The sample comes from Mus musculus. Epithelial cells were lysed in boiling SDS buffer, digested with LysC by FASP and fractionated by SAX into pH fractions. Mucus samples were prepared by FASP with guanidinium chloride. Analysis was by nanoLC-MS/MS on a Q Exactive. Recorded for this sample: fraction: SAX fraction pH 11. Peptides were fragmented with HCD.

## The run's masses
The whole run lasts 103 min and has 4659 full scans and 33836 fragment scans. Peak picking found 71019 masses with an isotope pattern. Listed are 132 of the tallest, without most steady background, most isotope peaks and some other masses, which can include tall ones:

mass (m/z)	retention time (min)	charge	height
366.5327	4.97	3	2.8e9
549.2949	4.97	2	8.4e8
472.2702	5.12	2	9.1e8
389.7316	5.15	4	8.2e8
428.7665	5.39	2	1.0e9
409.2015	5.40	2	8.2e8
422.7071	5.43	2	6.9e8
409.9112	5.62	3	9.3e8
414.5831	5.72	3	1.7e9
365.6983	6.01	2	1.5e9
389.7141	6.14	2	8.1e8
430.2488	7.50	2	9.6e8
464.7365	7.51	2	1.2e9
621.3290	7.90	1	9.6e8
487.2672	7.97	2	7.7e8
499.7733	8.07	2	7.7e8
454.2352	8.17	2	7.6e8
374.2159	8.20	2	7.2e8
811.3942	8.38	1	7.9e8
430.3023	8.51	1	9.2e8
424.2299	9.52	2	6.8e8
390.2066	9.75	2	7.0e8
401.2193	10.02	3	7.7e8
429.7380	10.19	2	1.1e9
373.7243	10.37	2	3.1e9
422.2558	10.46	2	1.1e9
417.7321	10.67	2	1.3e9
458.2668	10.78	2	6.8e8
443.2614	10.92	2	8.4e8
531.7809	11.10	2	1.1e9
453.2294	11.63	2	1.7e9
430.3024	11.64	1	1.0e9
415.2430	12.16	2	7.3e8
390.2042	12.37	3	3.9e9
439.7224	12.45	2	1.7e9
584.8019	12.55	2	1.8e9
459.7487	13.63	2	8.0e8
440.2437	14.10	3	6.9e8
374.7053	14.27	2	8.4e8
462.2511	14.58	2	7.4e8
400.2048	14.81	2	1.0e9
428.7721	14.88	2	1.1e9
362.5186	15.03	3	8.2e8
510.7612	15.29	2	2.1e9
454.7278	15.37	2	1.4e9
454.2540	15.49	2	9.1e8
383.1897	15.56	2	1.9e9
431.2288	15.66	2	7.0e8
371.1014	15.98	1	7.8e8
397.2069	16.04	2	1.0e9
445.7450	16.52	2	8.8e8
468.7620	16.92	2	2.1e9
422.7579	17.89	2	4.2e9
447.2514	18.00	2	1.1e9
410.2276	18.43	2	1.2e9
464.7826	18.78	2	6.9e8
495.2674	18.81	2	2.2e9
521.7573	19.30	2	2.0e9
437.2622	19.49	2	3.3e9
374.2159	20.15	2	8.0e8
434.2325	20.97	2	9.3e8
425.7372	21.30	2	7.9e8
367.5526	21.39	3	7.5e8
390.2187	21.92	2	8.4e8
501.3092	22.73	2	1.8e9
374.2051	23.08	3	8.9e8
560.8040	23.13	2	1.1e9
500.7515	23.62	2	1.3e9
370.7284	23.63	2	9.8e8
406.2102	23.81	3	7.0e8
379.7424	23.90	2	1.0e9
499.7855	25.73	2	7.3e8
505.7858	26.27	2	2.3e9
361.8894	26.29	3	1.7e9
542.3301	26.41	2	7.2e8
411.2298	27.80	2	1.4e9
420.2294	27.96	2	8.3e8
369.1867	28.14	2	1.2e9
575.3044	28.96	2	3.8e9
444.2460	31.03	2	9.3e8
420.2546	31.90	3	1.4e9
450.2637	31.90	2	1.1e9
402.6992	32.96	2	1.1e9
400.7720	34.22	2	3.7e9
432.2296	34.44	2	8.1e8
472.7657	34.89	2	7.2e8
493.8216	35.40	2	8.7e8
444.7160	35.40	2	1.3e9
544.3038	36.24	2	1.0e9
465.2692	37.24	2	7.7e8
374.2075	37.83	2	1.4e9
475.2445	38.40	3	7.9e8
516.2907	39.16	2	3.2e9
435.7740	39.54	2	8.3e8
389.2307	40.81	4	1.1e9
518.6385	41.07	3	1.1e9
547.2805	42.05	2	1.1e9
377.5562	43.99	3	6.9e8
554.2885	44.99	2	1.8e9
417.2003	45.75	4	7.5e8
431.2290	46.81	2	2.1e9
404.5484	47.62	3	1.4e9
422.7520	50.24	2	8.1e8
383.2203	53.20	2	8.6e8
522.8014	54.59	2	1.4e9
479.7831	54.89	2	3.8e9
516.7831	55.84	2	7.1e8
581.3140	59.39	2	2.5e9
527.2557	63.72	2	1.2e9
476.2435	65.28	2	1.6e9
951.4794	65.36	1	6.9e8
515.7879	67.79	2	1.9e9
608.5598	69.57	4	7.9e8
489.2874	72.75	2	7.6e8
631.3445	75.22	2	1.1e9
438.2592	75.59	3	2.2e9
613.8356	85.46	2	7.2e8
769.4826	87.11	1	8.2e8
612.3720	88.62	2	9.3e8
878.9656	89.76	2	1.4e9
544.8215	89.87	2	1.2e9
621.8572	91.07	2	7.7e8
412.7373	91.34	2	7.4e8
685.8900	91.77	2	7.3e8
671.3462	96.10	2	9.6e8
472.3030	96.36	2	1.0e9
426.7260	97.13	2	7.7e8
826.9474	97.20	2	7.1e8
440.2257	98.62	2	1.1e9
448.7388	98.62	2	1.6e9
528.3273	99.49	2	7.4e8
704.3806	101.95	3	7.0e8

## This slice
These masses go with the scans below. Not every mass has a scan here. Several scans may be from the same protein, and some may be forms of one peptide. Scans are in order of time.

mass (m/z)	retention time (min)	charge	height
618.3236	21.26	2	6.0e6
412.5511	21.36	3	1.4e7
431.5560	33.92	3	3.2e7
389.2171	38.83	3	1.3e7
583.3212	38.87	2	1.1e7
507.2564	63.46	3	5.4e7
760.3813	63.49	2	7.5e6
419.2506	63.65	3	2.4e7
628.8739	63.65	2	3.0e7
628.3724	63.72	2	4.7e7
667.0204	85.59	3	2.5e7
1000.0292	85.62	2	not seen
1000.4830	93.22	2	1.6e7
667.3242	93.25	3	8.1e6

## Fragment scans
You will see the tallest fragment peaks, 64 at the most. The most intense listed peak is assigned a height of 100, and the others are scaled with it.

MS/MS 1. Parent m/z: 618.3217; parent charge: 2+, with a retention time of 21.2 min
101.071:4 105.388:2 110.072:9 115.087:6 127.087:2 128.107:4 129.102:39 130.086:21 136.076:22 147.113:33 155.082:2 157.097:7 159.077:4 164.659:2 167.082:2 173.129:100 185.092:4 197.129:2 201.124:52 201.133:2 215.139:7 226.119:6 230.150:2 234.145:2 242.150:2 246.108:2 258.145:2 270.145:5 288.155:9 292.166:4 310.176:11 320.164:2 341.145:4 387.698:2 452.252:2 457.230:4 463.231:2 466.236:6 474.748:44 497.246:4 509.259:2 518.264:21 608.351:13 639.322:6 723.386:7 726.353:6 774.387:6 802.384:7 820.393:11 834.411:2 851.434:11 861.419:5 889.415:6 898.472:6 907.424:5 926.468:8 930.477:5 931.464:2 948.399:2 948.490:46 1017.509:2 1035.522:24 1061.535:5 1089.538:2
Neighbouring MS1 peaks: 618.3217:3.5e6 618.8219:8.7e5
Peak labels:
mz,ion
101.07,imm(Q)
129.10,y(1)-H2O
130.09,y(1)-NH3
136.08,imm(Y)
147.11,y(1)
157.10,int. SP-CO
167.08,int. SP-H2O
173.13,a(2)
185.09,int. SP
201.12,b(2)
226.12,int. PQ
270.15,b(3)-H2O
288.16,b(3)
292.17,y(2)-H2O
310.18,y(2)
341.15,int. PQD
452.25,y(4)
466.24,y(8)-NH3^2
474.75,y(8)^2
497.25,int. PQDR
509.26,y(9)-H2O^2
518.26,y(9)^2
608.35,y(5)
639.32,int. PQDRAA
834.41,y(7)-NH3
851.43,y(7)
898.47,a(9)
926.47,b(9)
930.48,y(8)-H2O
931.46,y(8)-NH3
948.49,y(8)
1017.51,y(9)-H2O
1035.52,y(9)
1061.54,a(10)
1089.54,b(10)
First choice: SLSPQDRAAYK (99%)
Source protein: Nucleolar transcription factor 1 (Ubtf, P25976)

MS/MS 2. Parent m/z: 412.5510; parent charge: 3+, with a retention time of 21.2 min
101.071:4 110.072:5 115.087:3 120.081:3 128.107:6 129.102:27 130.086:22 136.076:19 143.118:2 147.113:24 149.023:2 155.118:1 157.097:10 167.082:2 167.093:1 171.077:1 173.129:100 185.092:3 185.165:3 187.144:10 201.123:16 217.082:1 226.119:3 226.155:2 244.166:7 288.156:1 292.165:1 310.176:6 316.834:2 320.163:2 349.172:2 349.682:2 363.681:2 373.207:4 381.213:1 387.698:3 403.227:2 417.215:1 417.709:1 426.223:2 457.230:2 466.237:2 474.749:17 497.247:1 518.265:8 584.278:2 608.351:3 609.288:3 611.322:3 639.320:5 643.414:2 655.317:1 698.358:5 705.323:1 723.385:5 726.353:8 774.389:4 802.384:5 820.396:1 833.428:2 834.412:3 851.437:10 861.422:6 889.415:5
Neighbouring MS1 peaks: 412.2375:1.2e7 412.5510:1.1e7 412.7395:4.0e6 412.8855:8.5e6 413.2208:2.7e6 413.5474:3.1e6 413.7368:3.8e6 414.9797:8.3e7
Same neutral mass as scan 1, in a different charge state and at about the same time. Recurring here: that scan's b(2), b(3), y(1), y(2), y(5), y(7), y(8)^2 and y(9)^2.
Peak labels:
mz,ion
101.07,imm(Q)
129.10,y(1)-H2O
130.09,y(1)-NH3
136.08,imm(Y)
147.11,y(1)
157.10,int. SP-CO
167.08,int. SP-H2O
173.13,a(2)
185.09,int. SP
201.12,b(2)
226.12,int. PQ
288.16,b(3)
292.17,y(2)-H2O
310.18,y(2)
316.83,y(8)^3
381.21,y(3)
417.22,y(7)-H2O^2
417.71,y(7)-NH3^2
426.22,y(7)^2
466.24,y(8)-NH3^2
474.75,y(8)^2
497.25,int. PQDR
518.27,y(9)^2
608.35,y(5)
639.32,int. PQDRAA
723.39,y(6)
833.43,y(7)-H2O
834.41,y(7)-NH3
851.44,y(7)
First choice: SLSPQDRAAYK (99%)
Source protein: Nucleolar transcription factor 1 (Ubtf, P25976)

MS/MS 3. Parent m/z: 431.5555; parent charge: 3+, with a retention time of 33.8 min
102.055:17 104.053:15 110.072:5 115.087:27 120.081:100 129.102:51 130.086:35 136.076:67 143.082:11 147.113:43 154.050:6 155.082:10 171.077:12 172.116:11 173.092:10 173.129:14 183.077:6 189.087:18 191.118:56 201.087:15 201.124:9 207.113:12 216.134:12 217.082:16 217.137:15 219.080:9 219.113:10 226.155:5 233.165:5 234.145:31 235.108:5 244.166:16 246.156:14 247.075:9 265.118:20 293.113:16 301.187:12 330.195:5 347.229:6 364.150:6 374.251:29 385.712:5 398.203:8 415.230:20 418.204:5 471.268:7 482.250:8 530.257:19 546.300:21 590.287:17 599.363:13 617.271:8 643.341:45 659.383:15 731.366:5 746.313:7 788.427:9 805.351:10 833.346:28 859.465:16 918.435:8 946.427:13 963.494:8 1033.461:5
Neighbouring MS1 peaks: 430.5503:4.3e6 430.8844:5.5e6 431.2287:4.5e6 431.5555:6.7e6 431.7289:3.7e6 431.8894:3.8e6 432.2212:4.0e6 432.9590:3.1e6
Peak labels:
mz,ion
102.06,imm(E)
104.05,imm(M)
129.10,y(1)-H2O
130.09,y(1)-NH3
147.11,y(1)
173.13,a(2)
201.12,b(2)
216.13,y(2)-H2O
234.15,y(2)
347.23,y(3)
482.25,y(8)^2
530.26,b(9)^2
590.29,y(10)^2
918.44,a(8)
946.43,b(8)
963.49,y(8)
First choice: ISEAERMELSK (99%)
Source protein: C1GALT1-specific chaperone 1 (C1galt1c1, Q9JMG2)

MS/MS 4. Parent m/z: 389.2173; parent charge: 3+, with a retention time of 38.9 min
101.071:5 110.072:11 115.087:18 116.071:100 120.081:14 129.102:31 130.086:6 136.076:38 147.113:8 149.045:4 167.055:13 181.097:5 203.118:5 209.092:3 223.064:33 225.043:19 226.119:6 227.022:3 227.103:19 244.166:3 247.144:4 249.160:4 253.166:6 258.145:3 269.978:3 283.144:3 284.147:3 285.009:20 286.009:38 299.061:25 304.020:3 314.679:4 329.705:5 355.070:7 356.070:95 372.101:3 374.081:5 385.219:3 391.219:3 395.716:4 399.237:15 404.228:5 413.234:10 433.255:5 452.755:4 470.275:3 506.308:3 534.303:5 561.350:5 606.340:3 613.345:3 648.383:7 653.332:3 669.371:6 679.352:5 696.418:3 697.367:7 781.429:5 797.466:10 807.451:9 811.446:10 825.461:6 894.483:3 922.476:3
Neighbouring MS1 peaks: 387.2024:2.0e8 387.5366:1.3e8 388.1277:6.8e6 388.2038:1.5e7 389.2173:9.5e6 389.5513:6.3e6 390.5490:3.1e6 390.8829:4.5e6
Peak labels:
mz,ion
101.07,imm(Q)
116.07,y(1)
136.08,imm(Y)
226.12,y(2)-H2O
227.10,y(2)-NH3
404.23,b(6)-H2O^2
413.23,b(6)^2
433.26,int. YLR
452.76,b(7)-H2O^2
534.30,int. LRYT
561.35,b(4)
797.47,a(6)
807.45,b(6)-H2O
825.46,b(6)
First choice: KYLRYTPQP (90%)
Source protein: Peroxiredoxin-6 (Prdx6, O08709)

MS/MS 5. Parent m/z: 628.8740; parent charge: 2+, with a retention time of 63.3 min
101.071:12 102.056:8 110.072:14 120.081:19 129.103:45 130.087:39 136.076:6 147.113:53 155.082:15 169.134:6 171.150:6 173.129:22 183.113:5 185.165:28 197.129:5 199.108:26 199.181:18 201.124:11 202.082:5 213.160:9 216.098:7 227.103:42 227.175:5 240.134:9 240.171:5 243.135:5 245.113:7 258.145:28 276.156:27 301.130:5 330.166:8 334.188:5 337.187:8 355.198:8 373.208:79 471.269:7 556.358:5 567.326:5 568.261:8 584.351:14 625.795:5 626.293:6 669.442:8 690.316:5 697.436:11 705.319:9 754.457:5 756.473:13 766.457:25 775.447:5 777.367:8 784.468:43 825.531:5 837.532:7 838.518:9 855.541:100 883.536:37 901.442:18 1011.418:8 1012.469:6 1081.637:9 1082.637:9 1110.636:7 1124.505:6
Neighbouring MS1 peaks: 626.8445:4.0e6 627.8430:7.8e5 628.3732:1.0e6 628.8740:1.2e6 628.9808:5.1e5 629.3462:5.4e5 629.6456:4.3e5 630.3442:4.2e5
Peak labels:
mz,ion
102.06,imm(E)
129.10,y(1)-H2O
130.09,y(1)-NH3
147.11,y(1)
258.15,y(2)-H2O
276.16,y(2)
355.20,y(3)-H2O
373.21,y(3)
471.27,b(4)
556.36,a(5)
567.33,b(5)-NH3
584.35,b(5)
669.44,a(6)
697.44,b(6)
756.47,a(7)
766.46,b(7)-H2O
784.47,b(7)
855.54,a(8)
883.54,b(8)
First choice: RLNSLLSVPEK isolated at M+1 (99%)
Source protein: C1GALT1-specific chaperone 1 (C1galt1c1, Q9JMG2)

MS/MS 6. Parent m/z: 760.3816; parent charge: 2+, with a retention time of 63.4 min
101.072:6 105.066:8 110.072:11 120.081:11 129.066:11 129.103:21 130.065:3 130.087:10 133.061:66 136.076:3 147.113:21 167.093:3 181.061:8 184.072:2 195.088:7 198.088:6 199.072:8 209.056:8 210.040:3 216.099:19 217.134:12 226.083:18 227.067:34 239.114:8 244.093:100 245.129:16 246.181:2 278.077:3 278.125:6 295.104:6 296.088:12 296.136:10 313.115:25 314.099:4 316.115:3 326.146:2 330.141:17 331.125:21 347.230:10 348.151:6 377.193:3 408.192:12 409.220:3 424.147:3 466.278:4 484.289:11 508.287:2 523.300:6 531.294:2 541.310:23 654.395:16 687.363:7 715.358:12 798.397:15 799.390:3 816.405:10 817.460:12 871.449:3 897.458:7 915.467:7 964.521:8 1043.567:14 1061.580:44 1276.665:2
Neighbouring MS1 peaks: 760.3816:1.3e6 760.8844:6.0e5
Peak labels:
mz,ion
101.07,imm(Q)
110.07,imm(H)
120.08,imm(F)
129.10,y(1)-H2O
130.09,y(1)-NH3
136.08,imm(Y)
147.11,y(1)
167.09,int. GH-CO
195.09,int. GH
216.10,a(2)
217.13,int. PF-CO
226.08,b(2)-H2O
227.07,b(2)-NH3
239.11,int. HT
244.09,b(2)
245.13,int. PF
246.18,y(2)
278.13,int. GHT-H2O
296.14,int. GHT
313.12,b(3)-H2O
314.10,b(3)-NH3
331.13,b(3)
347.23,y(3)
408.19,int. PFY
409.22,int. LGHT
466.28,y(4)-H2O
484.29,y(4)
523.30,y(5)-H2O
531.29,y(9)^2
541.31,y(5)
654.40,y(6)
715.36,int. PFYLGH
817.46,y(7)
964.52,y(8)
1043.57,y(9)-H2O
1061.58,y(9)
1276.67,y(11)
First choice: DQSQPFYLGHTVK (99%)
Source protein: C1GALT1-specific chaperone 1 (C1galt1c1, Q9JMG2)

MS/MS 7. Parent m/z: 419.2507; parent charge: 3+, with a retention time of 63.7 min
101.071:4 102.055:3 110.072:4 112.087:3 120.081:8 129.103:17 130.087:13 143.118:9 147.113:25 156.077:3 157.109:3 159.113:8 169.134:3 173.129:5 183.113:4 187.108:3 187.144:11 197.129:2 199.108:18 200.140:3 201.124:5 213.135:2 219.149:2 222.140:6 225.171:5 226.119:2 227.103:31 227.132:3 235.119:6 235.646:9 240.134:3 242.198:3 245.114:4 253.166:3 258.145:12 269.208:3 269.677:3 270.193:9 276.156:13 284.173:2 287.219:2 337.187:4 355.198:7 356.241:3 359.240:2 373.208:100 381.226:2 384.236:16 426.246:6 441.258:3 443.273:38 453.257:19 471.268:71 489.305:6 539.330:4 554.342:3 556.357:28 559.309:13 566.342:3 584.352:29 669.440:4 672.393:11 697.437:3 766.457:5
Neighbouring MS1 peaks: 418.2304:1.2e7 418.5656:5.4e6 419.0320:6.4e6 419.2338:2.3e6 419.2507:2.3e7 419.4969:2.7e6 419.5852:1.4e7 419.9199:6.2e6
Peak labels:
mz,ion
102.06,imm(E)
112.09,imm(R-NH3)
129.10,y(1)-H2O
130.09,y(1)-NH3
147.11,y(1)
169.13,int. VP-CO
173.13,int. SL-CO
183.11,int. SL-H2O
187.11,y(3)^2
197.13,int. VP
199.11,int. PE-CO
201.12,int. SL
227.10,int. PE
227.13,b(4)-H2O^2
242.20,a(2)
253.17,b(2)-NH3
258.15,y(2)-H2O
270.19,b(2)
276.16,y(2)
355.20,y(3)-H2O
356.24,a(3)
373.21,y(3)
384.24,b(3)
443.27,a(4)
453.26,b(4)-H2O
471.27,b(4)
556.36,a(5)
559.31,y(5)
566.34,b(5)-H2O
584.35,b(5)
669.44,a(6)
672.39,y(6)
697.44,b(6)
766.46,b(7)-H2O
First choice: RLNSLLSVPEK (99%)
Source protein: C1GALT1-specific chaperone 1 (C1galt1c1, Q9JMG2)

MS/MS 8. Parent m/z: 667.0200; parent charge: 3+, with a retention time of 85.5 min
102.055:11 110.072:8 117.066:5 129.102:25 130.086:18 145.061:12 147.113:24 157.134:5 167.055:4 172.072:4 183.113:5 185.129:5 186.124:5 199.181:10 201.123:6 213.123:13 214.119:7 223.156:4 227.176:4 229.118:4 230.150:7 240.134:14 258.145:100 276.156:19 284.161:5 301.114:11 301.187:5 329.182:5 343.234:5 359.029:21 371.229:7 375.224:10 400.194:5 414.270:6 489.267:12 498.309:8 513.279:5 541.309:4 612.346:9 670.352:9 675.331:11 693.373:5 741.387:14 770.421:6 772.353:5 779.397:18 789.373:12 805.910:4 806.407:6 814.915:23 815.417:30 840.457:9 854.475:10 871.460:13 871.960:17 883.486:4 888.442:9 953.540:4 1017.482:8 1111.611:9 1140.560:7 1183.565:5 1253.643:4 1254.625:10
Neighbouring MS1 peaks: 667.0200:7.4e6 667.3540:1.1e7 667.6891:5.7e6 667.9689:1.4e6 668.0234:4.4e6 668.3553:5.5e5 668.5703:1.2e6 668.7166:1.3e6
Peak labels:
mz,ion
102.06,imm(E)
117.07,a(2)
129.10,y(1)-H2O
130.09,y(1)-NH3
145.06,b(2)
147.11,y(1)
157.13,int. LA-CO
172.07,int. NG
185.13,int. LA
186.12,int. VN-CO
199.18,int. LL-CO
201.12,int. VE-CO
214.12,int. VN
227.18,int. LL
229.12,int. VE
230.15,a(3)
240.13,b(3)-H2O
258.15,b(3)
276.16,y(2)
301.11,int. NGE
343.23,a(4)
371.23,b(4)
375.22,y(3)
400.19,int. AGDR
489.27,y(4)
675.33,y(6)
693.37,y(12)^2
770.42,b(8)
772.35,y(7)-NH3
779.40,y(14)^2
789.37,y(7)
805.91,y(15)-H2O^2
806.41,y(15)-NH3^2
814.92,y(15)^2
815.42,y(15)^2 13C
871.46,y(16)^2
871.96,y(16)^2 13C
888.44,y(8)
1017.48,y(9)
1111.61,b(11)
First choice: SGLLAGDRLVEVNGENVEK (99%)
Source protein: Na(+)/H(+) exchange regulatory cofactor NHE-RF1 (Nherf1, P70441)

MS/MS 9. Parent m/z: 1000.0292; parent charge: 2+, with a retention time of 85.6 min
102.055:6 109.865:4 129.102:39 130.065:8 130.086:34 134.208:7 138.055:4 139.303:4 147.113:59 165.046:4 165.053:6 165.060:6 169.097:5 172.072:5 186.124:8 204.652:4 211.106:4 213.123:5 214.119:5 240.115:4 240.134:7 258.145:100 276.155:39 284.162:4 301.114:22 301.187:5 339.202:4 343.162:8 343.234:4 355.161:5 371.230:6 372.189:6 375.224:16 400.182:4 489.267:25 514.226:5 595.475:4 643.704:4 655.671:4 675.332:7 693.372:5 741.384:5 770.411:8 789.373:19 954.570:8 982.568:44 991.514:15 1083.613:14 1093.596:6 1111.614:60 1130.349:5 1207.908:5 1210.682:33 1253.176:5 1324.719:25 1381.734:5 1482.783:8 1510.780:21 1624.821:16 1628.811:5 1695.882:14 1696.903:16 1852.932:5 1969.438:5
The same neutral mass as scan 8, in a different charge state and at about the same time. The peaks in common include that scan's b(11), y(1), y(2), y(3), y(4), y(6), y(7) and y(12)^2.
Peak labels:
mz,ion
102.06,imm(E)
129.10,y(1)-H2O
130.09,y(1)-NH3
147.11,y(1)
172.07,int. NG
186.12,int. VN-CO
214.12,int. VN
240.13,b(3)-H2O
258.15,b(3)
276.16,y(2)
301.11,int. NGE
343.16,int. EVN
343.23,a(4)
371.23,b(4)
375.22,y(3)
400.18,int. EVNG
489.27,y(4)
675.33,y(6)
693.37,y(12)^2
770.41,b(8)
789.37,y(7)
954.57,a(10)
982.57,b(10)
991.51,precursor-NH3^2
1083.61,a(11)
1093.60,b(11)-H2O
1111.61,b(11)
1210.68,b(12)
1324.72,b(13)
1381.73,b(14)
1482.78,a(15)
1510.78,b(15)
1624.82,b(16)
1628.81,y(15)
1852.93,b(18)
First choice: SGLLAGDRLVEVNGENVEK (99%)
Source protein: Na(+)/H(+) exchange regulatory cofactor NHE-RF1 (Nherf1, P70441)

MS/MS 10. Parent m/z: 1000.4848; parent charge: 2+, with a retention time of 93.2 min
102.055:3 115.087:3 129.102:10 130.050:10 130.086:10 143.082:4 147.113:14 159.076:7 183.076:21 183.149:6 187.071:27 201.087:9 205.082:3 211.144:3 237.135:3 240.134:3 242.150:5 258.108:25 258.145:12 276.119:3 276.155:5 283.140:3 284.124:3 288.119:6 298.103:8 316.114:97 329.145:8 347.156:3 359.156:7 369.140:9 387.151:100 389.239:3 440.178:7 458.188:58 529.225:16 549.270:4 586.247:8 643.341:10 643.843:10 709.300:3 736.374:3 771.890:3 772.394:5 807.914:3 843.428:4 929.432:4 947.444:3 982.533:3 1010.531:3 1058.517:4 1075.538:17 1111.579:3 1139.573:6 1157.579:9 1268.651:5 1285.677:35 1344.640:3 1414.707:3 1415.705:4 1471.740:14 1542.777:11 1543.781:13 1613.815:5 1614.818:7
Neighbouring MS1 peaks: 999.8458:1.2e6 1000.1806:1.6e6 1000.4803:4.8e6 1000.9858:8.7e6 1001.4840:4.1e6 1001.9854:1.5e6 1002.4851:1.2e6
Peak labels:
mz,ion
102.06,a(1)
115.09,int. AA-CO
129.10,y(1)-H2O
130.05,b(1)
130.09,y(1)-NH3
143.08,int. AA
147.11,y(1)
159.08,int. AD-CO
183.08,b(2)-H2O
183.15,int. PL-CO
187.07,int. AD
201.09,b(2)
211.14,int. PL
258.11,int. ADA
258.15,y(2)-H2O
276.16,y(2)
284.12,int. GEP
288.12,a(3)
298.10,b(3)-H2O
316.11,b(3)
329.15,int. ADAA
359.16,a(4)
369.14,b(4)-H2O
387.15,b(4)
389.24,y(3)
440.18,b(5)-H2O
458.19,b(5)
529.23,b(6)
549.27,y(4)
586.25,b(7)
643.34,y(10)^2
643.84,y(10)^2 13C
709.30,y(5)
736.37,y(12)^2
771.89,y(13)^2
772.39,y(13)^2 13C
1058.52,y(8)-NH3
1075.54,y(8)
1268.65,y(10)-NH3
1285.68,y(10)
1414.71,y(11)
1415.71,y(11) 13C
1471.74,y(12)
1542.78,y(13)
1543.78,y(13) 13C
1613.82,y(14)
1614.82,y(14) 13C
First choice: [Acetyl]-SADAAAGEPLPRLC[Carbamidomethyl]C[Carbamidomethyl]LEK (99%)
Source protein: Na(+)/H(+) exchange regulatory cofactor NHE-RF1 (Nherf1, P70441)

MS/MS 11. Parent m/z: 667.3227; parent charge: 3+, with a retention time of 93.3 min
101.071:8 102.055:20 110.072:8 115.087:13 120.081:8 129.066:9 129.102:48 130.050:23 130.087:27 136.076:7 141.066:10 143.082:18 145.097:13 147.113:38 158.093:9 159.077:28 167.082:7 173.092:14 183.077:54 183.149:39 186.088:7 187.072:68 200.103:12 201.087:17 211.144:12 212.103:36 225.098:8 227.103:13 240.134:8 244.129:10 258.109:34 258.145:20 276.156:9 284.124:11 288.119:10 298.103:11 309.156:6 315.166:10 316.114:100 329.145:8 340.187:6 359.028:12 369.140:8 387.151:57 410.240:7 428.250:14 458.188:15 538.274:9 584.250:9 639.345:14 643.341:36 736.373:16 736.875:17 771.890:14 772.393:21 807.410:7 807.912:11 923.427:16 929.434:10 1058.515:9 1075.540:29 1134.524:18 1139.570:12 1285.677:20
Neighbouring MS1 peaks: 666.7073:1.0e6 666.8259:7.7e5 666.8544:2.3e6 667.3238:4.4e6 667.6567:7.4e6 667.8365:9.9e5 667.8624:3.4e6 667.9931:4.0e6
The same neutral mass as scan 10, at another charge and at about the same time. Shared peaks include that scan's b(5), y(1), y(2), y(8), y(10), y(10)^2, y(12)^2 and y(13)^2.
Peak labels:
mz,ion
101.07,int. AG-CO
102.06,a(1)
115.09,int. AA-CO
129.07,int. AG
129.10,y(1)-H2O
130.05,b(1)
130.09,y(1)-NH3
143.08,int. AA
147.11,y(1)
159.08,int. AD-CO
173.09,a(2)
183.08,b(2)-H2O
183.15,int. PL-CO
187.07,int. AD
200.10,int. AAG
201.09,b(2)
211.14,int. PL
227.10,int. EP
258.11,int. ADA
258.15,y(2)-H2O
276.16,y(2)
284.12,int. GEP
288.12,a(3)
298.10,b(3)-H2O
316.11,b(3)
329.15,int. ADAA
340.19,int. EPL
369.14,b(4)-H2O
387.15,b(4)
458.19,b(5)
538.27,y(8)^2
643.34,y(10)^2
736.37,y(12)^2
736.88,y(12)^2 13C
771.89,y(13)^2
772.39,y(13)^2 13C
807.41,y(14)^2
807.91,y(14)^2 13C
1058.52,y(8)-NH3
1075.54,y(8)
1285.68,y(10)
First choice: [Acetyl]-SADAAAGEPLPRLC[Carbamidomethyl]C[Carbamidomethyl]LEK (99%)
Source protein: Na(+)/H(+) exchange regulatory cofactor NHE-RF1 (Nherf1, P70441)

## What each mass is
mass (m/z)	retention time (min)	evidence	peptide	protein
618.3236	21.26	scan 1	SLSPQDRAAYK	Ubtf
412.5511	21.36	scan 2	SLSPQDRAAYK	Ubtf
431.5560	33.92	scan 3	ISEAERMELSK	C1galt1c1
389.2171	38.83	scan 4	KYLRYTPQP	Prdx6
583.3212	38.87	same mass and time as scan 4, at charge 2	KYLRYTPQP	Prdx6
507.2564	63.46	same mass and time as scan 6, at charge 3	DQSQPFYLGHTVK	C1galt1c1
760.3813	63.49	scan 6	DQSQPFYLGHTVK	C1galt1c1
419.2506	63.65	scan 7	RLNSLLSVPEK	C1galt1c1
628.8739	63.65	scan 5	RLNSLLSVPEK isolated at M+1	C1galt1c1
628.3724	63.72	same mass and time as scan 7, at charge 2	RLNSLLSVPEK	C1galt1c1
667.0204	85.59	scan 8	SGLLAGDRLVEVNGENVEK	Nherf1
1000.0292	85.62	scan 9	SGLLAGDRLVEVNGENVEK	Nherf1
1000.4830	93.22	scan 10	[Acetyl]-SADAAAGEPLPRLC[Carbamidomethyl]C[Carbamidomethyl]LEK	Nherf1
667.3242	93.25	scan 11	[Acetyl]-SADAAAGEPLPRLC[Carbamidomethyl]C[Carbamidomethyl]LEK	Nherf1

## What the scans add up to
- Scans 3, 5, 6 and 7: 3 peptides of C1GALT1-specific chaperone 1 (C1galt1c1, Q9JMG2). These scans cover residues 53-63, 160-172 and 194-204 of its 316 residues.
- Scans 8, 9, 10 and 11: 2 peptides of Na(+)/H(+) exchange regulatory cofactor NHE-RF1 (Nherf1, P70441). These scans cover residues 2-19 and 51-69 of its 355 residues.